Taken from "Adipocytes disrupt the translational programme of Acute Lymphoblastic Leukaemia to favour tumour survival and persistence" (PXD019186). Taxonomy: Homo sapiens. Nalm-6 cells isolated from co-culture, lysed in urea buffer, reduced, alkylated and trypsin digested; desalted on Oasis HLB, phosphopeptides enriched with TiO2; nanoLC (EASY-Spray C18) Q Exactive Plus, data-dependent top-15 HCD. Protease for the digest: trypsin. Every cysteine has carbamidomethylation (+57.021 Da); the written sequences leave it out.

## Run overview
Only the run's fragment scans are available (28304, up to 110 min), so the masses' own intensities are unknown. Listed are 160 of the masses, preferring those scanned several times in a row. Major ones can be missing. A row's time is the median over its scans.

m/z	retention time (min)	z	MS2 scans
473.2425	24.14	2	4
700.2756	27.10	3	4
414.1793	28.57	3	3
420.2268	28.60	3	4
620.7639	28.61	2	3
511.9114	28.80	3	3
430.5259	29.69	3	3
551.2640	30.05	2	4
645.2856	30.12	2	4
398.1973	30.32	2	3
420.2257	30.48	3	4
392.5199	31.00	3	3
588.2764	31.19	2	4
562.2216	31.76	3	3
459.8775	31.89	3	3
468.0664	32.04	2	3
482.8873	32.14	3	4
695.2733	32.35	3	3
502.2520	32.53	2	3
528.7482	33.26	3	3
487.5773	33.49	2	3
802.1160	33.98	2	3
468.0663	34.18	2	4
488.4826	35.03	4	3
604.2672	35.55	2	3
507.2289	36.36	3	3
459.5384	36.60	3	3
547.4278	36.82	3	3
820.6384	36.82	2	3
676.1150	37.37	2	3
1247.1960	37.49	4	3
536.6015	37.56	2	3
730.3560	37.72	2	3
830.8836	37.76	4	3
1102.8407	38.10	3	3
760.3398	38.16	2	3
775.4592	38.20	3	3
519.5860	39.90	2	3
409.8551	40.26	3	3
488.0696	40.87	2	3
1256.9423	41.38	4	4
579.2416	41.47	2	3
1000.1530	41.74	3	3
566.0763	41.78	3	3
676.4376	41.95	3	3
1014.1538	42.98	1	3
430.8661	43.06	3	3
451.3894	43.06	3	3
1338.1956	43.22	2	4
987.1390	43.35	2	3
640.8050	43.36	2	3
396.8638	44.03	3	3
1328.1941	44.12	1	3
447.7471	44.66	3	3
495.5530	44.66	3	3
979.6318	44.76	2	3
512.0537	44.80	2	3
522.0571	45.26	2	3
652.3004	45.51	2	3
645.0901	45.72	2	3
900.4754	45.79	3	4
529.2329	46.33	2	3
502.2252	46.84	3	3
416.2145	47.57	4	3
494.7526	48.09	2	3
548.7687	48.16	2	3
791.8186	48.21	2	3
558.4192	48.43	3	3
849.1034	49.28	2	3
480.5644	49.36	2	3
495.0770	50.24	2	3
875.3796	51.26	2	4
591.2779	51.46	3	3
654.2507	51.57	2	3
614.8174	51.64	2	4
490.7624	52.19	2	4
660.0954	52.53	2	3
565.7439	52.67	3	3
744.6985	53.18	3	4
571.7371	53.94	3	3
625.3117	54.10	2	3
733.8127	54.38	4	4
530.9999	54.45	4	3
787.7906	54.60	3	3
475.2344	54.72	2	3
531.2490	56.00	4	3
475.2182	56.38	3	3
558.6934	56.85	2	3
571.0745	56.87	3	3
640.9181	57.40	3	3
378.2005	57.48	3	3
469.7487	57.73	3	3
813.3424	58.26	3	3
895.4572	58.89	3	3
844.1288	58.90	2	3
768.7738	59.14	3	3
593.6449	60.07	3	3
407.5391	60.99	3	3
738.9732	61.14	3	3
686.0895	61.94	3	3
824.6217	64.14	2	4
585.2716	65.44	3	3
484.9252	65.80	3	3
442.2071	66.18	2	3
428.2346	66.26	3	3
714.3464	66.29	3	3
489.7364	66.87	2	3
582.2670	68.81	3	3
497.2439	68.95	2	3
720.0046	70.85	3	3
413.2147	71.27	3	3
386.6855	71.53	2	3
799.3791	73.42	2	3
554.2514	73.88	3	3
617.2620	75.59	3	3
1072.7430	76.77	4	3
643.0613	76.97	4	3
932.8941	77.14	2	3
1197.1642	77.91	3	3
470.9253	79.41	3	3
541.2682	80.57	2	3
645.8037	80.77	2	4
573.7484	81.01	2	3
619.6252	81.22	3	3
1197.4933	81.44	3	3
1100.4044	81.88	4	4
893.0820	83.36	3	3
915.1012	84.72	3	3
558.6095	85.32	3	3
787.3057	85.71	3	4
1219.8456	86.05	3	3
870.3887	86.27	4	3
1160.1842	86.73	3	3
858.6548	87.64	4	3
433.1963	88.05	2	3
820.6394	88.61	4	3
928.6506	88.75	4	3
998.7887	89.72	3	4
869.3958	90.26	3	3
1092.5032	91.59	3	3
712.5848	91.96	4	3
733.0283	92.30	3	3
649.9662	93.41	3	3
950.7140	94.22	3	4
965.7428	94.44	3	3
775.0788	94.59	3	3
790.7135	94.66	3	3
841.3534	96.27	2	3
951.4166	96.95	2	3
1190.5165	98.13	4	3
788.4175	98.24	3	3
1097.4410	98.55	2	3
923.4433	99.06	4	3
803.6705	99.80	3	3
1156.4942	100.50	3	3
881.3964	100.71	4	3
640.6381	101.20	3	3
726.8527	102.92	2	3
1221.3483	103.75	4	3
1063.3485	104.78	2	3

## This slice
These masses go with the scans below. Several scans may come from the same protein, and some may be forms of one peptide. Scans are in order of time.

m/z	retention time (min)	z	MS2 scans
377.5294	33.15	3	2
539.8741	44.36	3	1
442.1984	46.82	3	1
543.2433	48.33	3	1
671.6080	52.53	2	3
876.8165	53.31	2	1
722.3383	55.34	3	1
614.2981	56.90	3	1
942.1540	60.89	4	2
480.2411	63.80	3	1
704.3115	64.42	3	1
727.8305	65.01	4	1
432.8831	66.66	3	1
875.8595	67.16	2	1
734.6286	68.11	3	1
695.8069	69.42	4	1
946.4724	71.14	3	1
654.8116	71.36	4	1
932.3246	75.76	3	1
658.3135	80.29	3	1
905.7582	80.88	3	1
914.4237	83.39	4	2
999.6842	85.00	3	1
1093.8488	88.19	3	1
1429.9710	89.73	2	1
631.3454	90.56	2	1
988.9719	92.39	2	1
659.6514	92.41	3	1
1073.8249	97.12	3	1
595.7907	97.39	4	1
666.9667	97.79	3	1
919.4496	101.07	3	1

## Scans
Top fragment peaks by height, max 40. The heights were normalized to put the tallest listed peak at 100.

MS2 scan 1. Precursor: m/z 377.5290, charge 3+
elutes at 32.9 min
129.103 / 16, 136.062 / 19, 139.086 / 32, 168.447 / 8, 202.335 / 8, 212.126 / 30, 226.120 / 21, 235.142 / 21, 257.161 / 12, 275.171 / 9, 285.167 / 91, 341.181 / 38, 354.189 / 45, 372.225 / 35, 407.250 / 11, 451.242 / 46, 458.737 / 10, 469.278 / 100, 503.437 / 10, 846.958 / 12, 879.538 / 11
Assigned peaks:
  275.171 y2 +QK
  372.225 y3 +P
  469.278 y4 +P
  235.142 y4++
  285.167 b2 +RQ
  129.103 y1-H2O
  257.161 y2-H2O
  354.189 b3-H3PO4
  451.242 b4-H3PO4
  226.120 internal-PQ
Best hit: RQS[Phospho]PLPPQK (0.99)
Source protein: Protein SET (SET, Q01105)

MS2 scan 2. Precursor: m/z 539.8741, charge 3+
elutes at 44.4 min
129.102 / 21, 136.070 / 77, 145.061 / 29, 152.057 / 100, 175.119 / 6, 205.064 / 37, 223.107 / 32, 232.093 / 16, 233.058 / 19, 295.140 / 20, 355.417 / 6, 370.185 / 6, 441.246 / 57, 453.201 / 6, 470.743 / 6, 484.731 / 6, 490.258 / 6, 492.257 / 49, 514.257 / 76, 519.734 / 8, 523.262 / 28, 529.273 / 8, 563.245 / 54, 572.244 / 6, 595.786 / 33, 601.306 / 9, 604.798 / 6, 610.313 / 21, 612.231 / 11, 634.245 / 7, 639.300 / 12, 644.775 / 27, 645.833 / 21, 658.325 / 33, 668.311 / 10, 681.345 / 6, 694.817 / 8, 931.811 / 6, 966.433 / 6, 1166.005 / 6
Assigned peaks:
  175.119 y1 +R
  492.257 y4 +PYG
  612.231 y10++
  145.061 b2 +SG
  232.093 b3 +S
  658.325 y6-H3PO4
  519.734 y9-H3PO4++
  563.245 y10-H3PO4++
  644.775 y11-H3PO4++
Best hit: SGSYSGRS[Phospho]PS[Phospho]PYGR (0.95)
Source protein: Cyclin-dependent kinase 12 (CDK12, Q9NYV4)

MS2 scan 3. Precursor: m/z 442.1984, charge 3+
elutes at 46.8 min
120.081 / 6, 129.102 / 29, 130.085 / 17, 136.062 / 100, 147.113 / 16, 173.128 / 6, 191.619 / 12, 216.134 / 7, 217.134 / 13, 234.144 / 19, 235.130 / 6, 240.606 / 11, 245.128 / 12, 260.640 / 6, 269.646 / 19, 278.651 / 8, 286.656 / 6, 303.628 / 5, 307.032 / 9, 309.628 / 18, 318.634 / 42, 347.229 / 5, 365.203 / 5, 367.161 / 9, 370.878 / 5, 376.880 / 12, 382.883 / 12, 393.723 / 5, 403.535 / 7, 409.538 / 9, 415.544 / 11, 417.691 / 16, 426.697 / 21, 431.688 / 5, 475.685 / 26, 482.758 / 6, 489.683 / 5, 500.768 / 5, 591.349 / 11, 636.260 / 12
Assigned peaks:
  147.113 y1 +K
  234.144 y2 +S
  347.229 y3 +L
  591.349 y5 +PF
  240.606 b3++ +RRS[Phospho]
  489.683 b7++
  129.102 y1-H2O
  130.085 y1-NH3
  216.134 y2-H2O
  191.619 b3-H3PO4++
  636.260 b5-H3PO4
  318.634 b5-H3PO4++
  367.161 b6-H3PO4++
  409.538 p-H3PO4+++
  120.081 imm(F)
Best hit: RRS[Phospho]SS[Phospho]PFLSK (0.65) or RRSS[Phospho]S[Phospho]PFLSK (0.20) or RRS[Phospho]S[Phospho]SPFLSK (0.15)
Positional isomers that this scan does not fully resolve.
Source protein: Cyclin-dependent kinase 12 (CDK12, Q9NYV4)

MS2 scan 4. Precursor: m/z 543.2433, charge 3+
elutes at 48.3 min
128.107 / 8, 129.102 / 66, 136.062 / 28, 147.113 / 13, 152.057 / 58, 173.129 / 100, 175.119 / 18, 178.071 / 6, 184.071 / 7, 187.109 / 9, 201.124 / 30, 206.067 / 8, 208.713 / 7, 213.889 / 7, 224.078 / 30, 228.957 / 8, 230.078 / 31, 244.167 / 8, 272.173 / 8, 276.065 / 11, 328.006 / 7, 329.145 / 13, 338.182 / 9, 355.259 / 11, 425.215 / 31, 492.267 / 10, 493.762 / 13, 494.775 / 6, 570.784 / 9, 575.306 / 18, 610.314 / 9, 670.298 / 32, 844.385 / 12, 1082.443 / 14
Assigned peaks:
  175.119 y1 +R
  338.182 y2 +Y
  425.215 y3 +S
  670.298 y5 +NM
  201.124 b2 +TV
  844.385 b8
  1082.443 y9-NH3
  173.129 a2
  329.145 internal-VND
Best hit: TVNDVNSNNNMSYR (0.90)
Source protein: Activating transcription factor 7-interacting protein 1 (ATF7IP, Q6VMQ6)

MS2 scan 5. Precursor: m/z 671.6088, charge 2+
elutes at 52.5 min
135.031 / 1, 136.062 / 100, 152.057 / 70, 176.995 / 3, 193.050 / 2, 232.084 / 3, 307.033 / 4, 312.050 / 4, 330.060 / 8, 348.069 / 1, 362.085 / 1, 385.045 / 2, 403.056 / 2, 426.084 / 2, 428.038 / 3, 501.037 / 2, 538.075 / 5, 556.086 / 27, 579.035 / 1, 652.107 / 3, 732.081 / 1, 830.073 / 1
Assigned peaks: none
Best hit: unknown

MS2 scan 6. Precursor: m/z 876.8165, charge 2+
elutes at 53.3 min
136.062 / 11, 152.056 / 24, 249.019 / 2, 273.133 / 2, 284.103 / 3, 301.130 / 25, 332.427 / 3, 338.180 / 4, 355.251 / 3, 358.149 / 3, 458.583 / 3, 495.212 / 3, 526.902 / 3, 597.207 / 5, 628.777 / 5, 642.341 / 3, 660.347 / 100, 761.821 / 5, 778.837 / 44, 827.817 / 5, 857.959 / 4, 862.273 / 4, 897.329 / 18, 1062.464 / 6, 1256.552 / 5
Assigned peaks:
  338.180 y2 +YR
  301.130 b2 +YH
  358.149 b3 +G
  495.212 b4 +H
  660.347 y6-H3PO4
  862.273 b7-H2O
  897.329 b8-H3PO4
  273.133 a2
  827.817 p-H3PO4++
Best hit: YHGHS[Phospho]MSDPGVS[Phospho]YR (0.70) or YHGHSMS[Phospho]DPGVS[Phospho]YR (0.20)
Positional isomers that this scan does not fully resolve.
Source protein: Pyruvate dehydrogenase E1 component subunit alpha, somatic form, mitochondrial (PDHA1, P08559) (or a close relative)

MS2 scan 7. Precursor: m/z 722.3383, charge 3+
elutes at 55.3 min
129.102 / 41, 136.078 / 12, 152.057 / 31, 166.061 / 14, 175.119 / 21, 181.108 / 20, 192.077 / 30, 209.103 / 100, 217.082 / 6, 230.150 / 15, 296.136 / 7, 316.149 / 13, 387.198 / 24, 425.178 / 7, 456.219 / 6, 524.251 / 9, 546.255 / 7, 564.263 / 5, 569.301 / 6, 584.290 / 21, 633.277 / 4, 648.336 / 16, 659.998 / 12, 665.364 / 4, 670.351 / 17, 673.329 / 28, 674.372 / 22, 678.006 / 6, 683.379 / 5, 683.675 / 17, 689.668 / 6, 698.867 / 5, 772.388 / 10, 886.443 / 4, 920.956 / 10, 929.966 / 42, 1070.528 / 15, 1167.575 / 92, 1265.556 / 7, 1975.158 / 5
Assigned peaks:
  175.119 y1 +R
  387.198 y3 +PD
  1265.556 y11
  633.277 y11++
  209.103 b2 +AH
  296.136 b3 +S
  425.178 b4 +E
  524.251 b5 +V
  456.219 y4-H3PO4
  569.301 y5-H3PO4
  670.351 y6-H3PO4
  1070.528 y10-H3PO4
  1167.575 y11-H3PO4
  584.290 y11-H3PO4++
  648.336 y12-H3PO4++
  698.867 y13-H3PO4++
  772.388 y14-H3PO4++
  886.443 y16-H3PO4++
  929.966 y17-H3PO4++
  181.108 a2
  217.082 internal-SE
  230.150 internal-TK
  316.149 internal-SEV
Best hit: AHSEVFTKPSGQQTLS[Phospho]PDR (0.99)
Source protein: Zinc finger protein 40 (HIVEP1, P15822)

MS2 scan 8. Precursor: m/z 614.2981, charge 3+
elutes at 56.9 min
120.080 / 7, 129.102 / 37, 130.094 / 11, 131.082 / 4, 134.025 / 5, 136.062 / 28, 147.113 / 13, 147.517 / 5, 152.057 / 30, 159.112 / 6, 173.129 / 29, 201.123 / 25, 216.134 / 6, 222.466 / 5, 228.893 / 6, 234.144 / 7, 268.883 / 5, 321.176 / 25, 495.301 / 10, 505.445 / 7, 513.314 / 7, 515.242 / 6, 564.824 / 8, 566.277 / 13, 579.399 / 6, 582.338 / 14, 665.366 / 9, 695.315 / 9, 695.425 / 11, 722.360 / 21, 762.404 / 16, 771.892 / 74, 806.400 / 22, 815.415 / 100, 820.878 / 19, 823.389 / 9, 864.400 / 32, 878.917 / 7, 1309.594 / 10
Assigned peaks:
  147.113 y1 +K
  234.144 y2 +S
  321.176 y3 +S
  566.277 y6 +SSA
  695.315 y7 +E
  820.878 y15++
  864.400 y16++ +S
  201.123 b2 +IS
  513.314 b5 +VGR
  129.102 y1-H2O
  216.134 y2-H2O
  722.360 y14-H3PO4++
  771.892 y15-H3PO4++
  815.415 y16-H3PO4++
  495.301 b5-H2O
  695.425 b7-H3PO4
  173.129 a2
Best hit: ISVGRLS[Phospho]PQQESSASSK (0.99)
Source protein: Zinc finger protein 40 (HIVEP1, P15822)

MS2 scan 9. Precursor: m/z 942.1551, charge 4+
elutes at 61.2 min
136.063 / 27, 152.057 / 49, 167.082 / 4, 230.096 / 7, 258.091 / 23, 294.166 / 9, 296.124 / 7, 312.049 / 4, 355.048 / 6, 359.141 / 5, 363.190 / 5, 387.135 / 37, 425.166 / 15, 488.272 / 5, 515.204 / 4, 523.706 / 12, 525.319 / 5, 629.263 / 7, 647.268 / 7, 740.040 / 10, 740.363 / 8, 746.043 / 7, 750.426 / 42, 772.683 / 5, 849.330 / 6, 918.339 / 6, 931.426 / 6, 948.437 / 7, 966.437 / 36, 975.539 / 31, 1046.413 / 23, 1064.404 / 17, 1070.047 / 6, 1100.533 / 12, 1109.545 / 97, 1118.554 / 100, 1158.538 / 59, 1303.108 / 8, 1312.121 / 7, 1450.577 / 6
Assigned peaks:
  525.319 y4
  750.426 y6 +PQ
  975.539 y8 +PQ
  488.272 y8++
  1158.538 y21++
  772.683 y21+++
  294.166 b2 +RH
  647.268 b5 +S[Phospho]SV
  849.330 b7 +SD
  425.166 b7++
  1064.404 b9 +SQ
  1109.545 y21-H3PO4++
  363.190 b3-H3PO4
  629.263 b5-H2O
  359.141 b6-NH3++
  918.339 b8-H2O
  966.437 b9-H3PO4
  1046.413 b9-H2O
  523.706 b9-H2O++
  230.096 internal-PC-CO
  258.091 internal-PC
  387.135 internal-PCE
Best hit: RHS[Phospho]SVSDSQPCEPPSVGTEYSQGAS[Phospho]PQPQHQLK (0.35) or RHSS[Phospho]VSDSQPCEPPSVGTEYSQGAS[Phospho]PQPQHQLK (0.15) or RHS[Phospho]SVSDSQPCEPPSVGTEYS[Phospho]QGASPQPQHQLK (0.05) or RHS[Phospho]SVSDSQPCEPPS[Phospho]VGTEYSQGASPQPQHQLK (0.05)
Positional isomers that this scan does not fully resolve.
Source protein: Homeobox protein cut-like 1 (CUX1, P39880), if the peptide is right

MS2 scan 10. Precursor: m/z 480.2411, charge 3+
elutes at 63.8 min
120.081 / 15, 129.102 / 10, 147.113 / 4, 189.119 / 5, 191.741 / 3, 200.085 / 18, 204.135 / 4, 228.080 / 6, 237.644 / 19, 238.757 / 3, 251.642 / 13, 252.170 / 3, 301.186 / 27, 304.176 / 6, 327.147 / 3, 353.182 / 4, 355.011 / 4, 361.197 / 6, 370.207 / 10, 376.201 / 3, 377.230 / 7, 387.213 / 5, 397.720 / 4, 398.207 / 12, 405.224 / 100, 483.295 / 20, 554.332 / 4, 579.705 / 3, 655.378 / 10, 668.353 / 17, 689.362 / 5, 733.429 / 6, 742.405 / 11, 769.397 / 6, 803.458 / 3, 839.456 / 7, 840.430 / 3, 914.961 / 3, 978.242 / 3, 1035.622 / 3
Assigned peaks:
  147.113 y1 +K
  204.135 y2 +G
  301.186 y3 +P
  304.176 b2 +RF
  405.224 b3 +T
  251.642 b4++ +P
  129.102 y1-H2O
  370.207 y4-H3PO4
  483.295 y5-H3PO4
  554.332 y6-H3PO4
  655.378 y7-H3PO4
  742.405 y8-H3PO4
  839.456 y9-H3PO4
  387.213 b3-H2O
  668.353 b6-H2O
  769.397 b7-H2O
  840.430 b8-H2O
  377.230 a3
  120.081 imm(F)
Best hit: RFTPPSTALS[Phospho]PGK (0.99)
Source protein: Runt-related transcription factor 1 (RUNX1, Q01196)

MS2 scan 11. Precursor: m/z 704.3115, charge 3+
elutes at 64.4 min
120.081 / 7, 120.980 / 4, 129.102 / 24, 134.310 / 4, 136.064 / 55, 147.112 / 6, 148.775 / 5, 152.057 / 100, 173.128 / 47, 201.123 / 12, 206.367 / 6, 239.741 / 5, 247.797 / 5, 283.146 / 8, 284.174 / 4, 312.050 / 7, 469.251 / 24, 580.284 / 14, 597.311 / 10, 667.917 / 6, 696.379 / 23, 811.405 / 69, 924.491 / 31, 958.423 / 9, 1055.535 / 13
Assigned peaks:
  147.112 y1 +K
  284.174 y2 +H
  469.251 y5 +GGA
  597.311 y6 +Q
  696.379 y7 +V
  811.405 y8 +D
  924.491 y9 +L
  1055.535 y10 +M
  201.123 b2 +SL
  129.102 y1-H2O
  580.284 y6-NH3
  958.423 b10-H3PO4
  173.128 a2
Best hit: SLS[Phospho]QGSTNSNMLDVQGGAHK (0.35) or SLSQGS[Phospho]TNSNMLDVQGGAHK (0.25) or SLSQGSTNS[Phospho]NMLDVQGGAHK (0.15) or SLSQGST[Phospho]NSNMLDVQGGAHK (0.15)
Positional isomers that this scan does not fully resolve.
Source protein: Rap guanine nucleotide exchange factor 6 (RAPGEF6, Q8TEU7)

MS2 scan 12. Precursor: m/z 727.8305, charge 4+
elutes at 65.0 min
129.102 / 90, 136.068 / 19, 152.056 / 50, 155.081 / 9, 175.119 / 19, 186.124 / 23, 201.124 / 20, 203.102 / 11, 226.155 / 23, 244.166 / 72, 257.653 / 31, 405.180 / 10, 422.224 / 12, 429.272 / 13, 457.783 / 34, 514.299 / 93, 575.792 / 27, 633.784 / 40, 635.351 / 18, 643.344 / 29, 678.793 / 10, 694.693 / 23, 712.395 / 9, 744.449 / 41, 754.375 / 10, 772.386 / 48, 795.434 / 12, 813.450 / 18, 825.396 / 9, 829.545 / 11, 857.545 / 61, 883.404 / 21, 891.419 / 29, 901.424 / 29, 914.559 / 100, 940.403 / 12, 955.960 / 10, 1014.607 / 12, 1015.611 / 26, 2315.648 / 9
Assigned peaks:
  175.119 y1 +R
  514.299 y4 +PLE
  257.653 y4++
  643.344 y5 +E
  772.386 y6 +E
  901.424 y7 +E
  422.224 b8++
  825.396 b15++
  754.375 y6-H2O
Best hit: KVSMGKPDPLRDS[Phospho]GTDDQEEEPLER (0.60) or KVSMGKPDPLRDSGT[Phospho]DDQEEEPLER (0.20) or KVS[Phospho]MGKPDPLRDSGTDDQEEEPLER (0.10)
Positional isomers that this scan does not fully resolve.
Source protein: Ribonuclease H2 subunit C (RNASEH2C, Q8TDP1)

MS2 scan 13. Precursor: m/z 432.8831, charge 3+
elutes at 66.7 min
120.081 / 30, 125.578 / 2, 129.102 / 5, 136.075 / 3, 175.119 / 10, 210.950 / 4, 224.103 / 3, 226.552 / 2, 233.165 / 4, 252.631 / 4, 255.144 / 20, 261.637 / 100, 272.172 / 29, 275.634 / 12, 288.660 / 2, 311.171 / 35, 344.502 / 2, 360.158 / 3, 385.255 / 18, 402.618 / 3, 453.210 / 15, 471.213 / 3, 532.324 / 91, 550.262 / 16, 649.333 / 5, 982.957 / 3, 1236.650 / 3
Assigned peaks:
  175.119 y1 +R
  272.172 y2 +P
  385.255 y3 +L
  532.324 y4 +F
  255.144 y2-NH3
  471.213 b5-H3PO4
  120.081 imm(F)
Best hit: ESKGS[Phospho]PVFLPR (0.90) or ES[Phospho]KGSPVFLPR (0.05)
Positional isomers that this scan does not fully resolve.
Source protein: Cyclin-dependent kinase 12 (CDK12, Q9NYV4)

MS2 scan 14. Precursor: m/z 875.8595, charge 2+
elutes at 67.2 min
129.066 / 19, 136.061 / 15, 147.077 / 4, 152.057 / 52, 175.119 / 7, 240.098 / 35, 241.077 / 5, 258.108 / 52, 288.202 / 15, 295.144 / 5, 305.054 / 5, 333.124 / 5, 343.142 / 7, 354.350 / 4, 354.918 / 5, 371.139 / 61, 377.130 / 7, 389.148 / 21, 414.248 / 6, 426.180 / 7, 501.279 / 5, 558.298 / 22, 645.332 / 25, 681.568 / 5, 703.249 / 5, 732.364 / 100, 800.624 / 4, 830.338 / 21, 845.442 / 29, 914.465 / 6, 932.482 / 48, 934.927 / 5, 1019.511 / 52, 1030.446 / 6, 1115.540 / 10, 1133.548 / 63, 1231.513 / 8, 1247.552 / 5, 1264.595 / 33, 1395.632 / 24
Assigned peaks:
  175.119 y1 +R
  288.202 y2 +L
  830.338 y8
  1030.446 y10 +SI
  1231.513 y12 +NS
  258.108 b2 +EQ
  389.148 b3 +M
  414.248 y4-H3PO4
  501.279 y5-H3PO4
  558.298 y6-H3PO4
  645.332 y7-H3PO4
  732.364 y8-H3PO4
  845.442 y9-H3PO4
  932.482 y10-H3PO4
  1019.511 y11-H3PO4
  1133.548 y12-H3PO4
  1264.595 y13-H3PO4
  1395.632 y14-H3PO4
  240.098 b2-H2O
  241.077 b2-NH3
  371.139 b3-H2O
  703.249 b6-H2O
  333.124 internal-MNS
  377.130 internal-MMN
Best hit: EQMMNSSISSGSGS[Phospho]LR (0.85) or EQMMNSSISSGS[Phospho]GSLR (0.15)
Positional isomers that this scan does not fully resolve.
Source protein: Disks large homolog 1 (DLG1, Q12959)

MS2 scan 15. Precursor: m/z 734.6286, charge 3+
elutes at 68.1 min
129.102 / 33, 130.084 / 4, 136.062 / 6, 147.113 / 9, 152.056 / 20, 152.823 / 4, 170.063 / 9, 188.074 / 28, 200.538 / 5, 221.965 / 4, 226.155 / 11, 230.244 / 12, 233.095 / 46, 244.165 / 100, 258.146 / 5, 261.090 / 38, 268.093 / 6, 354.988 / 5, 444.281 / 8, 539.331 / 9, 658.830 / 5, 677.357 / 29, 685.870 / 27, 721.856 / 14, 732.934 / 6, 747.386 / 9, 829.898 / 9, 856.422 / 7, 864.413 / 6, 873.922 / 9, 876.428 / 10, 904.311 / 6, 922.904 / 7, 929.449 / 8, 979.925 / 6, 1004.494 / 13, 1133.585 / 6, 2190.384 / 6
Assigned peaks:
  147.113 y1 +K
  244.165 y2 +P
  444.281 y4 +SL
  747.386 y7 +SSE
  876.428 y8 +E
  1004.494 y9 +Q
  658.830 y12++ +PSK
  261.090 b2 +ME
  129.102 y1-H2O
  226.155 y2-H2O
  721.856 y14-H3PO4++
  233.095 a2
Best hit: MESS[Phospho]FGS[Phospho]PSKQESSESLPK (0.55) or MES[Phospho]SFGS[Phospho]PSKQESSESLPK (0.40)
Positional isomers that this scan does not fully resolve.
Source protein: Activating transcription factor 7-interacting protein 1 (ATF7IP, Q6VMQ6)

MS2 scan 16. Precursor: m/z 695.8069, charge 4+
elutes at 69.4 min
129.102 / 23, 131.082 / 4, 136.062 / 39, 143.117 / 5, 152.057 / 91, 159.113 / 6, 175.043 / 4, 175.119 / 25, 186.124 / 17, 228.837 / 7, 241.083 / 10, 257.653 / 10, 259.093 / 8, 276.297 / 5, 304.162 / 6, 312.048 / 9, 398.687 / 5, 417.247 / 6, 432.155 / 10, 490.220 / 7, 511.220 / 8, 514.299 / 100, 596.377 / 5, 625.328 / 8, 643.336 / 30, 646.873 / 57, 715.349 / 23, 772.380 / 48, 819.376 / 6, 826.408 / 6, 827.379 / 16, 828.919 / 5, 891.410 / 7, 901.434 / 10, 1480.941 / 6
Assigned peaks:
  175.119 y1 +R
  304.162 y2 +E
  417.247 y3 +L
  514.299 y4 +P
  257.653 y4++
  643.336 y5 +E
  772.380 y6 +E
  901.434 y7 +E
  715.349 b7
  625.328 y5-H2O
  827.379 b16-H3PO4++
  891.410 b17-H3PO4++
  159.113 a2
  186.124 internal-GK
  241.083 internal-EE-H2O
  259.093 internal-EE
Best hit: VSMGKPDPLRDS[Phospho]GTDDQEEEPLER (0.55) or VSMGKPDPLRDSGT[Phospho]DDQEEEPLER (0.30)
Positional isomers that this scan does not fully resolve.
Source protein: Ribonuclease H2 subunit C (RNASEH2C, Q8TDP1)

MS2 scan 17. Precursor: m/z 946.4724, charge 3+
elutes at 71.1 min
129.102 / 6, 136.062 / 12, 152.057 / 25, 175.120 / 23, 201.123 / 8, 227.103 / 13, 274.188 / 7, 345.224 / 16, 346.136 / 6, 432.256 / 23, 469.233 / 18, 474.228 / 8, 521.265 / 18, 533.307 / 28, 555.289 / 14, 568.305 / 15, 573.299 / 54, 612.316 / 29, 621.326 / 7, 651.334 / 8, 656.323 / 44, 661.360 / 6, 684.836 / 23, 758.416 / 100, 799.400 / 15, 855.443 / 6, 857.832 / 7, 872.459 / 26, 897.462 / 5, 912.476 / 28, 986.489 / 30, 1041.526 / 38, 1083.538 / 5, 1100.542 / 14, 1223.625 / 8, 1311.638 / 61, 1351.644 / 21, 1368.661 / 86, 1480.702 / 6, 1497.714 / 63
Assigned peaks:
  175.120 y1 +R
  274.188 y2 +V
  345.224 y3 +A
  432.256 y4 +S
  533.307 y5 +T
  661.360 y6 +Q
  758.416 y7 +P
  872.459 y8 +N
  986.489 y9 +N
  1100.542 y10 +N
  1311.638 y12 +PN
  656.323 y12++
  1368.661 y13 +G
  684.836 y13++
  1497.714 y14 +E
  346.136 b4
  474.228 b5 +K
  573.299 b6 +V
  799.400 b8 +PE
  912.476 b9 +I
  1041.526 b10 +E
  521.265 b10++
  621.326 b12++ +VT
  855.443 y8-NH3
  1351.644 y13-NH3
  555.289 b6-H2O
  1223.625 b12-H2O
  612.316 b12-H2O++
  201.123 internal-VT
  227.103 internal-PE
  469.233 internal-PEIE
Best hit: GSNSKVPEIEVTVEGPNNNNPQTSAVR (0.99)
Source protein: General transcription factor II-I (GTF2I, P78347)

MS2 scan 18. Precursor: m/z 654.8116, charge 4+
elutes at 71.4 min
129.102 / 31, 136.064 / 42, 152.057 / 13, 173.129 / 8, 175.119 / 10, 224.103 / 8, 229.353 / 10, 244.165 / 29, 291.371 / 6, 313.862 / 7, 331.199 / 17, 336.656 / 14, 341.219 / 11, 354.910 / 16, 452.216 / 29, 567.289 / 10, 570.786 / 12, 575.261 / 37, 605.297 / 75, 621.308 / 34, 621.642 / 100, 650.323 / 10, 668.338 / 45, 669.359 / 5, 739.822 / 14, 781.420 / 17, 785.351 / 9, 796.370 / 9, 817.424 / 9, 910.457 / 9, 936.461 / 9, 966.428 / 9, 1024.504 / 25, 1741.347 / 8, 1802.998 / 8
Assigned peaks:
  331.199 y3 +PSK
  739.822 y13++
  796.370 y14++ +I
  567.289 b5
  668.338 b6 +T
  781.420 b7 +L
  910.457 b8 +E
  1024.504 b9 +N
  129.102 y1-H2O
  650.323 b6-H2O
Best hit: RPEPSTLENITDDKY[Phospho]ATVSSPSK with an M+1 precursor (0.40) or RPEPSTLENITDDKYATVSS[Phospho]PSK with an M+1 precursor (0.35) or RPEPSTLENITDDKYATVS[Phospho]SPSK with an M+1 precursor (0.10) or RPEPSTLENITDDKYAT[Phospho]VSSPSK with an M+1 precursor (0.05)
Positional isomers that this scan does not fully resolve.
Source protein: OTU domain-containing protein 4 (OTUD4, Q01804)

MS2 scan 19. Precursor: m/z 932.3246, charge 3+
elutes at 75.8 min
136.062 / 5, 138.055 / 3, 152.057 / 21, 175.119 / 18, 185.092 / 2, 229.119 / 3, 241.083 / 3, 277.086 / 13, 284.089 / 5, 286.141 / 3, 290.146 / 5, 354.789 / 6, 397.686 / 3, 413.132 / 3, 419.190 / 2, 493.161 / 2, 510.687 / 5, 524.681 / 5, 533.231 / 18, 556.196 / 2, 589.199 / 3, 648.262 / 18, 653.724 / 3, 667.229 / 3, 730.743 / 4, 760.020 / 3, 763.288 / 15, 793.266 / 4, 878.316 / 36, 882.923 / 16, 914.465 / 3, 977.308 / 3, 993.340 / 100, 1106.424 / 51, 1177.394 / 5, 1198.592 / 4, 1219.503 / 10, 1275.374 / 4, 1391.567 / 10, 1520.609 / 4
Assigned peaks:
  175.119 y1 +R
  290.146 y2 +D
  419.190 y3 +E
  533.231 y4 +N
  648.262 y5 +D
  763.288 y6 +D
  878.316 y7 +D
  993.340 y8 +D
  1106.424 y9 +L
  1219.503 y10 +L
  1391.567 y12 +GD
  1520.609 y13 +E
  277.086 b2 +M[Oxidation]E
  493.161 b4 +SE
  793.266 b8
  1275.374 b12
  589.199 b6-H2O
  977.308 b10-H3PO4
  1177.394 b12-H3PO4
  229.119 internal-DL
  286.141 internal-GDL
Best hit: M[Oxidation]ESEGGADDS[Phospho]AEEGDLLDDDDNEDR (0.98)
Source protein: Heterogeneous nuclear ribonucleoproteins C1/C2 (HNRNPC, P07910)

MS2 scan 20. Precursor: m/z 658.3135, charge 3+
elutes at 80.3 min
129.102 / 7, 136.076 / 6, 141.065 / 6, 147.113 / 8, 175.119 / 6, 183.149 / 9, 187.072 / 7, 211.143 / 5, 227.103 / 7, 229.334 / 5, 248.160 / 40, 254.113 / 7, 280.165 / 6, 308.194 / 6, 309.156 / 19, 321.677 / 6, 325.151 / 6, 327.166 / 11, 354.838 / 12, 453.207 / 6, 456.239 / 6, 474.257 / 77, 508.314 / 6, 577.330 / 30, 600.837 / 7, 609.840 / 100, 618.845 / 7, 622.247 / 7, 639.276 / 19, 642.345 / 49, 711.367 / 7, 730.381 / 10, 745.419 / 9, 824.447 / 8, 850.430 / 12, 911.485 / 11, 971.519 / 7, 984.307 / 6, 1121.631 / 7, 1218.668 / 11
Assigned peaks:
  147.113 y1 +K
  248.160 y2 +T
  474.257 y4 +PE
  642.345 y6 +PA
  321.677 y6++
  850.430 y16++
  187.072 b2 +AD
  129.102 y1-H2O
  456.239 y4-H2O
  711.367 y7-H3PO4
  824.447 y8-H3PO4
  453.207 y8-NH3++
  911.485 y9-H3PO4
  1121.631 y11-H3PO4
  1218.668 y12-H3PO4
  609.840 y12-H3PO4++
  639.276 b7-H2O
  183.149 internal-PL-CO
  211.143 internal-PL
  227.103 internal-PE
  309.156 internal-PTQ-H2O
  327.166 internal-PTQ
  508.314 internal-PPLSL
Best hit: ADSGPTQPPLSLS[Phospho]PAPETK (0.95)
Source protein: Protein transport protein Sec16A (SEC16A, O15027)

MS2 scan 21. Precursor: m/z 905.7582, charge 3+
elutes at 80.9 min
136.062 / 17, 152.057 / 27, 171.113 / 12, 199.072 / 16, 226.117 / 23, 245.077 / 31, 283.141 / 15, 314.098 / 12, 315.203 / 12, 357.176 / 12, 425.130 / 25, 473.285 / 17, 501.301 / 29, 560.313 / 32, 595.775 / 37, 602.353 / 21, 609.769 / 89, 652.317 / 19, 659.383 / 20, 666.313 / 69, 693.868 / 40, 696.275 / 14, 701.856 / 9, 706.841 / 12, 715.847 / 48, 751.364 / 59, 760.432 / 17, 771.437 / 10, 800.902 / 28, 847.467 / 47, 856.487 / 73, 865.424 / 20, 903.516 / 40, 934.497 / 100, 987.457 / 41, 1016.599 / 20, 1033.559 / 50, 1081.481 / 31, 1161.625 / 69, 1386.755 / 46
Assigned peaks:
  473.285 y4
  560.313 y5 +S
  659.383 y6 +V
  760.432 y7 +T
  847.467 y8 +S
  934.497 y9 +S
  1033.559 y10 +V
  1161.625 y12 +GA
  1386.755 y14 +PQ
  693.868 y14++
  357.176 b4-H2O
  283.141 internal-PQG
Best hit: SSSLS[Phospho]AANTSQTNPQGAVSSTVSGLQR (0.25) or S[Phospho]SSLSAANTSQTNPQGAVSSTVSGLQR (0.15) or SS[Phospho]SLSAANTSQTNPQGAVSSTVSGLQR (0.15) or SSS[Phospho]LSAANTSQTNPQGAVSSTVSGLQR (0.15)
Positional isomers that this scan does not fully resolve.
Source protein: Rho guanine nucleotide exchange factor 6 (ARHGEF6, Q15052), if the peptide is right

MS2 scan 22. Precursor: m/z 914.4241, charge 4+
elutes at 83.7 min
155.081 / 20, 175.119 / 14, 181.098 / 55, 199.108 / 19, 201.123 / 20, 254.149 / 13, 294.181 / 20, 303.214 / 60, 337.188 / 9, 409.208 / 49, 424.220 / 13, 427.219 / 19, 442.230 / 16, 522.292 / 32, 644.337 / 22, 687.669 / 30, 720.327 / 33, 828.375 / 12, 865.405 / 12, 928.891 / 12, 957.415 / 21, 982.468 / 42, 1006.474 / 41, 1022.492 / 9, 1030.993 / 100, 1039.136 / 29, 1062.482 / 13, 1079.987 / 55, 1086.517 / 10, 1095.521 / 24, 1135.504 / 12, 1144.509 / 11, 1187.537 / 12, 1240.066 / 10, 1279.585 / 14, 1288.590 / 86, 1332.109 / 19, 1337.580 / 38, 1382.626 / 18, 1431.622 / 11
Assigned peaks:
  175.119 y1 +R
  303.214 y2 +K
  644.337 y5 +PED
  1079.987 y18++
  720.327 y18+++
  1144.509 y19++ +E
  1337.580 y23++
  1431.622 y25++ +TS
  1039.136 y28+++ +PGV
  427.219 b4
  982.468 y17-H3PO4++
  1030.993 y18-H3PO4++
  1095.521 y19-H3PO4++
  1135.504 y19-H2O++
  1240.066 y22-H3PO4++
  1288.590 y23-H3PO4++
  1332.109 y24-H3PO4++
  1382.626 y25-H3PO4++
  409.208 b4-H2O
  522.292 b5-H2O
  201.123 a2
  155.081 internal-PG
  181.098 internal-PT-H2O
  199.108 internal-PT
  254.149 internal-PGV
  442.230 internal-PGVTS
Best hit: DLPTIPGVTSPSSDEPPMEASQSHLRNS[Phospho]PEDKR (0.50) or DLPTIPGVTSPSSDEPPMEAS[Phospho]QSHLRNSPEDKR (0.20) or DLPTIPGVTSPSSDEPPMEASQS[Phospho]HLRNSPEDKR (0.20)
Positional isomers that this scan does not fully resolve.
Source protein: Eukaryotic translation initiation factor 4E-binding protein 1 (EIF4EBP1, Q13541)

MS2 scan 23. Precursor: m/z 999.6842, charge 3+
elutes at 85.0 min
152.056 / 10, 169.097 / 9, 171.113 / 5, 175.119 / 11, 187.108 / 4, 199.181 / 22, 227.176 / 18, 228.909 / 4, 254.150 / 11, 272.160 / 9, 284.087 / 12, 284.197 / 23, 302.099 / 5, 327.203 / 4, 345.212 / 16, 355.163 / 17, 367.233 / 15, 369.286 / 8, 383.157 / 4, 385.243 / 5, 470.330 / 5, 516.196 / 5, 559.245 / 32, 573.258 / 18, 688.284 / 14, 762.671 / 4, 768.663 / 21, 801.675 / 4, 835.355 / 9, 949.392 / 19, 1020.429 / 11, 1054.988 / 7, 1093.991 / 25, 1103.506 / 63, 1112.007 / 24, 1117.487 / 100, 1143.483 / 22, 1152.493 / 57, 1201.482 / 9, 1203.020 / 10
Assigned peaks:
  175.119 y1 +R
  573.258 y4 +TCH
  688.284 y5 +D
  835.355 y6 +F
  949.392 y7 +N
  1020.429 y8 +A
  1117.487 y9 +P
  559.245 y9++
  302.099 b3 +EGD
  516.196 b5 +VD
  284.087 b3-H2O
  383.157 b4-H2O
Best hit: EGDVDVS[Phospho]DS[Phospho]DDEDDNLPANFDTCHR (0.90)
Source protein: RNA polymerase I-specific transcription initiation factor RRN3 (RRN3, Q9NYV6)

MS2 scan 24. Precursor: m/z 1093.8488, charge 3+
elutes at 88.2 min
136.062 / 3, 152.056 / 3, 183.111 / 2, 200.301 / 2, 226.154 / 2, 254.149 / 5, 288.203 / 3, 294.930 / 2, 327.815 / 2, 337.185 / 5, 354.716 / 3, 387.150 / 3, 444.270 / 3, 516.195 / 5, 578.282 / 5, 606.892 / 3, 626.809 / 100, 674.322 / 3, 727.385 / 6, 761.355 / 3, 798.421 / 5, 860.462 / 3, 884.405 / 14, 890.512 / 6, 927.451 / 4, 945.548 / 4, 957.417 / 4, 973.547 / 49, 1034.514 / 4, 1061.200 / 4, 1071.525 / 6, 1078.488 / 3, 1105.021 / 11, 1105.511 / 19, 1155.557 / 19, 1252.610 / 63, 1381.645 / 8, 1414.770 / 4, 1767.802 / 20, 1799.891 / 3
Assigned peaks:
  288.203 y2 +LR
  727.385 y6
  798.421 y7 +A
  1155.557 y10 +PME
  578.282 y10++
  1252.610 y11 +P
  626.809 y11++
  1381.645 y12 +E
  1767.802 y16
  884.405 y16++
  1105.021 y21++
  1071.525 b9
  860.462 b8-H3PO4
  973.547 b9-H3PO4
  1414.770 b14-H3PO4
  1061.200 p-H3PO4+++
  254.149 internal-PGV
  387.150 internal-PSSD
  516.195 internal-PSSDE
Best hit: T[Phospho]PPRDLPTIPGVTSPSSDEPPMEASQSHLR (0.80) or TPPRDLPT[Phospho]IPGVTSPSSDEPPMEASQSHLR (0.10)
Positional isomers that this scan does not fully resolve.
Source protein: Eukaryotic translation initiation factor 4E-binding protein 1 (EIF4EBP1, Q13541)

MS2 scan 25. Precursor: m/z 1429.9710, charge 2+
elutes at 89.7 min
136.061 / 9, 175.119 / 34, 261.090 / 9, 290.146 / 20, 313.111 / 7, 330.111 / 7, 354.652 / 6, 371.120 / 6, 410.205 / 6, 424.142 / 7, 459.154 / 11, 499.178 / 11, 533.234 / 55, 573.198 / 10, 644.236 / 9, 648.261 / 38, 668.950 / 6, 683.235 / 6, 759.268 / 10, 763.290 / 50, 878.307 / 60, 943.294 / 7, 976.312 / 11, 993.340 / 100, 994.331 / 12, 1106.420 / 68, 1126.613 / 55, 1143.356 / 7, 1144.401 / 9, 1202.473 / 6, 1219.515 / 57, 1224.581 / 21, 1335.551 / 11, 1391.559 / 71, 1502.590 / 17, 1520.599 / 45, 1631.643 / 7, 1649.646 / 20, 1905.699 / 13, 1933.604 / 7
Relative to scan 19, the neutral mass is about 63.98 Da heavier. Recurring here: scan 19's y5, y6, y7, y8, y9, y10, y12 and y13.
Assigned peaks:
  175.119 y1 +R
  290.146 y2 +D
  533.234 y4 +NE
  648.261 y5 +D
  763.290 y6 +D
  878.307 y7 +D
  993.340 y8 +D
  1106.420 y9 +L
  1219.515 y10 +L
  1391.559 y12 +GD
  1520.599 y13 +E
  1649.646 y14 +E
  261.090 b2 +ME
  976.312 y8-NH3
  1202.473 y10-NH3
  1502.590 y13-H2O
  1631.643 y14-H2O
  330.111 b3-H3PO4
  459.154 b4-H3PO4
  573.198 b6-H3PO4
  644.236 b7-H3PO4
  759.268 b8-H3PO4
Best hit: MES[Phospho]EGGADDS[Phospho]AEEGDLLDDDDNEDR (0.99)
Source protein: Heterogeneous nuclear ribonucleoproteins C1/C2 (HNRNPC, P07910)

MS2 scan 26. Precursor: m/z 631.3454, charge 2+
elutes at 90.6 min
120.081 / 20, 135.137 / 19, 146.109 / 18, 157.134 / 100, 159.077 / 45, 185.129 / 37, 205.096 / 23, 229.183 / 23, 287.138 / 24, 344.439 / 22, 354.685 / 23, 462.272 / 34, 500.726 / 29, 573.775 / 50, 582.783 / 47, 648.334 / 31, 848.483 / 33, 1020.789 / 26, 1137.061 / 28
Assigned peaks:
  462.272 y4
  648.334 y6 +AD
  185.129 b2 +AI
  157.134 a2
Best hit: AITGASLADIMAK (0.75)
Source protein: Large ribosomal subunit protein eL24 (RPL24, P83731), if the peptide is right

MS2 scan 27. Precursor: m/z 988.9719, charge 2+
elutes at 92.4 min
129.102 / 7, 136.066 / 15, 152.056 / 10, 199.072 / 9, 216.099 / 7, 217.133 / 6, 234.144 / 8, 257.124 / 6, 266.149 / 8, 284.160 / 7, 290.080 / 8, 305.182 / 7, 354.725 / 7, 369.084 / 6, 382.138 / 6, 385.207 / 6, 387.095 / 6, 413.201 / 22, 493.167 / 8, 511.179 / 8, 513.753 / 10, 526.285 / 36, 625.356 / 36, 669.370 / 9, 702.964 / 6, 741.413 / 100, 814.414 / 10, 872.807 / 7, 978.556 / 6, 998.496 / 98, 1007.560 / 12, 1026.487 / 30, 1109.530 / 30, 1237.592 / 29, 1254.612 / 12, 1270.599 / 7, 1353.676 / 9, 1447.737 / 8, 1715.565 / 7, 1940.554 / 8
Assigned peaks:
  234.144 y2 +SK
  305.182 y3 +A
  741.413 y7
  998.496 y9 +PC
  1254.612 y11 +QQ
  1353.676 y12 +V
  382.138 b3 +S[Phospho]LT
  511.179 b4 +E
  129.102 y1-H2O
  1109.530 y10-NH3
  1237.592 y11-NH3
  284.160 b3-H3PO4
  413.201 b4-H3PO4
  493.167 b4-H2O
  526.285 b5-H3PO4
  625.356 b6-H3PO4
  257.124 internal-QQ
Best hit: S[Phospho]LTELVQQPCPPIEASK (0.90) or SLT[Phospho]ELVQQPCPPIEASK (0.10)
Positional isomers that this scan does not fully resolve.
Source protein: Homeobox protein cut-like 1 (CUX1, P39880)

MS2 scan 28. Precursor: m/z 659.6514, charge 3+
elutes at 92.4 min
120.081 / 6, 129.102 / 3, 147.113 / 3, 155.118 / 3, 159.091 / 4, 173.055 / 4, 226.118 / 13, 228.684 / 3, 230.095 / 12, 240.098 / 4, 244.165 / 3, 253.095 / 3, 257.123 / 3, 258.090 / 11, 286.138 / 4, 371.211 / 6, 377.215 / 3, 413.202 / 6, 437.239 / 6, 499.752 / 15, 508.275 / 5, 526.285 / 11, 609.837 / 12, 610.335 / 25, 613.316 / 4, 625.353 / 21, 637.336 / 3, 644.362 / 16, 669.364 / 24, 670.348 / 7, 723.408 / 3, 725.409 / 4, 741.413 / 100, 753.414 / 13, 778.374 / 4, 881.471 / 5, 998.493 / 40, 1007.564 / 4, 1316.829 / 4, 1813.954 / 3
Assigned peaks:
  147.113 y1 +K
  644.362 y6
  741.413 y7 +P
  371.211 y7++
  998.493 y9 +PC
  499.752 y9++
  129.102 y1-H2O
  723.408 y7-H2O
  413.202 b4-H3PO4
  526.285 b5-H3PO4
  625.353 b6-H3PO4
  753.414 b7-H3PO4
  881.471 b8-H3PO4
  253.095 a2
  226.118 internal-QP
  230.095 internal-PC-CO
  257.123 internal-QQ
  258.090 internal-PC
  437.239 internal-PPIE
  508.275 internal-PPIEA
Best hit: S[Phospho]LTELVQQPCPPIEASK (0.75) or SLT[Phospho]ELVQQPCPPIEASK (0.25)
Positional isomers that this scan does not fully resolve.
Source protein: Homeobox protein cut-like 1 (CUX1, P39880)

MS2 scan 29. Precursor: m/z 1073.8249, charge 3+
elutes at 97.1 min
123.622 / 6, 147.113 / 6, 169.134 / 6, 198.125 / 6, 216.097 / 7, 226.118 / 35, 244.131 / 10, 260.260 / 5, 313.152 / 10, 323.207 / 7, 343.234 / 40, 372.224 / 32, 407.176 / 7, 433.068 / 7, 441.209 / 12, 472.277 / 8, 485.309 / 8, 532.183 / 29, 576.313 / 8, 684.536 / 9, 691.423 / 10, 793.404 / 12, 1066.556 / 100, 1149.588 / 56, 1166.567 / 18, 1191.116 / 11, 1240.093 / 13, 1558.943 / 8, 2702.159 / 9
Assigned peaks:
  147.113 y1 +K
  343.234 y3 +PV
  472.277 y4 +E
  793.404 y7 +SSF
  1166.567 y11
  1066.556 y20++
  244.131 b3 +GSV
  1149.588 y22-H3PO4++
  1240.093 y23-H3PO4++
  226.118 b3-H2O
  313.152 b4-H2O
  441.209 b5-H2O
  216.097 internal-SQ
  323.207 internal-PPK
Best hit: GSVSQPST[Phospho]PS[Phospho]PPKPTGIFQTSANSSFEPVK (0.85)
Source protein: Protein transport protein Sec16A (SEC16A, O15027)

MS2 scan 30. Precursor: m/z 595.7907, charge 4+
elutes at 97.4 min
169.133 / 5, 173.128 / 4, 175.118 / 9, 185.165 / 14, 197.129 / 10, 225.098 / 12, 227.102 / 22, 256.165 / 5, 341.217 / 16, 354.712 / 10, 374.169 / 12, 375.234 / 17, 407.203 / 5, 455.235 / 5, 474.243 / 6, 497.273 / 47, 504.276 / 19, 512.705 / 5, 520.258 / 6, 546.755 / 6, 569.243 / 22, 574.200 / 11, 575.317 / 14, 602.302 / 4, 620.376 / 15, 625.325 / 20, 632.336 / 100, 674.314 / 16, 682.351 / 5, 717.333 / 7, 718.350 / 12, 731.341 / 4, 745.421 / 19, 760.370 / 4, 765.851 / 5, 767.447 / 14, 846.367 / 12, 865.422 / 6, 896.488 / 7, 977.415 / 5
Assigned peaks:
  175.118 y1 +R
  375.234 y3 +LS
  504.276 y4 +E
  575.317 y5 +A
  632.336 y6 +G
  745.421 y7 +L
  225.098 b2 +HS
  512.705 b8++
  569.243 b9++ +L
  674.314 b11++ +PL
  731.341 b12++ +N
  407.203 b4-H3PO4
  574.200 b5-H3PO4
  520.258 b9-H3PO4++
  625.325 b11-H3PO4++
  682.351 b12-H3PO4++
  765.851 b13-H2O++
  169.133 internal-PV-CO
  197.129 internal-PV
Best hit: HSS[Phospho]IS[Phospho]PVRLPLNSSLGAELSR (0.95) or HS[Phospho]SIS[Phospho]PVRLPLNSSLGAELSR (0.05)
Positional isomers that this scan does not fully resolve.
Source protein: Cyclin-dependent kinase 12 (CDK12, Q9NYV4)

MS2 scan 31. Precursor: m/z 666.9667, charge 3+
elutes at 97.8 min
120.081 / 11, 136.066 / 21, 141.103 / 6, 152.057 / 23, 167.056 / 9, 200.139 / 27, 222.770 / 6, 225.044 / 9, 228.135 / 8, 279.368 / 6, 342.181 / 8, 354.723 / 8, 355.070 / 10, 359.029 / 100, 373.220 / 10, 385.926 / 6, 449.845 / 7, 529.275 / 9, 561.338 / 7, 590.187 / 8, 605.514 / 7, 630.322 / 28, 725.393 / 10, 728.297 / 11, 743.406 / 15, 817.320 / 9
Assigned peaks:
  373.220 y3 +PTR
  728.297 y6 +TSS[Phospho]
  228.135 b2 +NI
  342.181 b3 +N
  817.320 b7
  529.275 y5-H3PO4
  630.322 y6-H3PO4
  743.406 y7-H3PO4
  200.139 a2
Best hit: NINMDNDLEVLTSS[Phospho]PTR (0.70) or NINMDNDLEVLTS[Phospho]SPTR (0.15)
Positional isomers that this scan does not fully resolve.
Source protein: Ubiquitin carboxyl-terminal hydrolase 16 (USP16, Q9Y5T5)

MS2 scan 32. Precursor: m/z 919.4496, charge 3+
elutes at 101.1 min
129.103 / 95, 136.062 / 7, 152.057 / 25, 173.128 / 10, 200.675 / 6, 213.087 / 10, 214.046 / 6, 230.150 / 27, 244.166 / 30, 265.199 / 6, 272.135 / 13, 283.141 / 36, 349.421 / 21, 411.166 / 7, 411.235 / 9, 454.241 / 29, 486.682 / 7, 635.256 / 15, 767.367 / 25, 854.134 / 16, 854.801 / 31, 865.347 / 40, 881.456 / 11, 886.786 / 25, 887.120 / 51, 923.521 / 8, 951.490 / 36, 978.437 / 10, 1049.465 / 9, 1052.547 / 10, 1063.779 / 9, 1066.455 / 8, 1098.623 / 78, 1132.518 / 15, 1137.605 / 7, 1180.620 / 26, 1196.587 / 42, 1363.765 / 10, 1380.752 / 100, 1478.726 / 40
Assigned peaks:
  244.166 y2 +PK
  411.166 y3 +S[Phospho]
  1196.587 y10
  1478.726 y13 +PGQ
  1052.547 y19++
  272.135 b2 +RD
  865.347 b7
  978.437 b8 +I
  1049.465 b9 +A
  129.103 y1-H2O
  1098.623 y10-H3PO4
  1380.752 y13-H3PO4
  881.456 y16-NH3++
  454.241 b4-H3PO4
  635.256 b5-H2O
  767.367 b7-H3PO4
  951.490 b9-H3PO4
  1132.518 b10-H2O
  1180.620 b11-H3PO4
  886.786 p-H3PO4+++
  213.087 internal-PD
  230.150 internal-TK
  283.141 internal-PGQ
  411.235 internal-KPGQ
  887.120 p-H3PO4+++ iso1
Best hit: RDS[Phospho]ITPDIATKPGQPLFLDSIS[Phospho]PK (0.70) or RDS[Phospho]ITPDIATKPGQPLFLDS[Phospho]ISPK (0.10) or RDSIT[Phospho]PDIATKPGQPLFLDSIS[Phospho]PK (0.05)
Positional isomers that this scan does not fully resolve.
Source protein: Zinc finger protein 800 (ZNF800, Q2TB10)

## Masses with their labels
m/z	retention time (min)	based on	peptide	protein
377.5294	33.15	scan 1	RQS[Phospho]PLPPQK	SET
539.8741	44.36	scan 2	SGSYSGRS[Phospho]PS[Phospho]PYGR	CDK12
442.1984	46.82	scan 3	RRS[Phospho]SS[Phospho]PFLSK (site uncertain)	CDK12
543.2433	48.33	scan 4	TVNDVNSNNNMSYR	ATF7IP
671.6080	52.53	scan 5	unlabelled	-
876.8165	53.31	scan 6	YHGHS[Phospho]MSDPGVS[Phospho]YR (site uncertain)	PDHA1 (or a close relative)
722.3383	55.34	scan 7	AHSEVFTKPSGQQTLS[Phospho]PDR	HIVEP1
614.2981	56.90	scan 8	ISVGRLS[Phospho]PQQESSASSK	HIVEP1
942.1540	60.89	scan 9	RHS[Phospho]SVSDSQPCEPPSVGTEYSQGAS[Phospho]PQPQHQLK (only a guess)	CUX1, if the peptide is right
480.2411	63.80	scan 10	RFTPPSTALS[Phospho]PGK	RUNX1
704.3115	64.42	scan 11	SLS[Phospho]QGSTNSNMLDVQGGAHK (site uncertain)	RAPGEF6
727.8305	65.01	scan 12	KVSMGKPDPLRDS[Phospho]GTDDQEEEPLER (site uncertain)	RNASEH2C
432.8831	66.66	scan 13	ESKGS[Phospho]PVFLPR (site uncertain)	CDK12
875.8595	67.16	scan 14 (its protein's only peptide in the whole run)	EQMMNSSISSGSGS[Phospho]LR (site uncertain)	DLG1 (rests on one peptide)
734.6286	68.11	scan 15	MESS[Phospho]FGS[Phospho]PSKQESSESLPK (site uncertain)	ATF7IP
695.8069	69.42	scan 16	VSMGKPDPLRDS[Phospho]GTDDQEEEPLER (site uncertain)	RNASEH2C
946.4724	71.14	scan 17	GSNSKVPEIEVTVEGPNNNNPQTSAVR	GTF2I
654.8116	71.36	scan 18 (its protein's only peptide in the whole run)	RPEPSTLENITDDKY[Phospho]ATVSSPSK with an M+1 precursor (site uncertain)	OTUD4 (rests on one peptide)
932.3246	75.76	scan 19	M[Oxidation]ESEGGADDS[Phospho]AEEGDLLDDDDNEDR	HNRNPC
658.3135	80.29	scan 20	ADSGPTQPPLSLS[Phospho]PAPETK	SEC16A
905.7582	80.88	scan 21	SSSLS[Phospho]AANTSQTNPQGAVSSTVSGLQR (only a guess)	ARHGEF6, if the peptide is right
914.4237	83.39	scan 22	DLPTIPGVTSPSSDEPPMEASQSHLRNS[Phospho]PEDKR (site uncertain)	EIF4EBP1
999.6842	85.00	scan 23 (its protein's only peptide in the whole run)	EGDVDVS[Phospho]DS[Phospho]DDEDDNLPANFDTCHR	RRN3 (rests on one peptide)
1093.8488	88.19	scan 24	T[Phospho]PPRDLPTIPGVTSPSSDEPPMEASQSHLR (site uncertain)	EIF4EBP1
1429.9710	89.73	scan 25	MES[Phospho]EGGADDS[Phospho]AEEGDLLDDDDNEDR	HNRNPC
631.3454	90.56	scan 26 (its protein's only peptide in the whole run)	AITGASLADIMAK (uncertain)	RPL24, if the peptide is right (rests on one peptide)
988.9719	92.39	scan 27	S[Phospho]LTELVQQPCPPIEASK (site uncertain)	CUX1
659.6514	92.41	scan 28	S[Phospho]LTELVQQPCPPIEASK (site uncertain)	CUX1
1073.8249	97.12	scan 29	GSVSQPST[Phospho]PS[Phospho]PPKPTGIFQTSANSSFEPVK	SEC16A
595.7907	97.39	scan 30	HSS[Phospho]IS[Phospho]PVRLPLNSSLGAELSR (site uncertain)	CDK12
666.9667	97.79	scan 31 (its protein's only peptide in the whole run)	NINMDNDLEVLTSS[Phospho]PTR (site uncertain)	USP16 (rests on one peptide)
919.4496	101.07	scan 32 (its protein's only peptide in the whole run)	RDS[Phospho]ITPDIATKPGQPLFLDSIS[Phospho]PK (site uncertain)	ZNF800 (rests on one peptide)

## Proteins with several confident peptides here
- Scans 2, 3, 13 and 30: 4 peptides of Cyclin-dependent kinase 12 (CDK12, Q9NYV4). These scans cover residues 316-339, 381-401 and 419-429 of its 1490 residues.
- Scans 4 and 15: 2 peptides of Activating transcription factor 7-interacting protein 1 (ATF7IP, Q6VMQ6). These scans cover residues 471-489 and 677-690 of its 1270 residues.
- Scans 7 and 8: 2 peptides of Zinc finger protein 40 (HIVEP1, P15822). These scans cover residues 1729-1745 and 2667-2685 of its 2718 residues.
- Scans 12 and 16: 2 peptides of Ribonuclease H2 subunit C (RNASEH2C, Q8TDP1). These scans cover residues 90-114 of its 164 residues.
- Scans 20 and 29: 2 peptides of Protein transport protein Sec16A (SEC16A, O15027). These scans cover residues 586-615 and 2071-2089 of its 2357 residues.
- Scans 22 and 24: 2 peptides of Eukaryotic translation initiation factor 4E-binding protein 1 (EIF4EBP1, Q13541). These scans cover residues 70-106 of its 118 residues.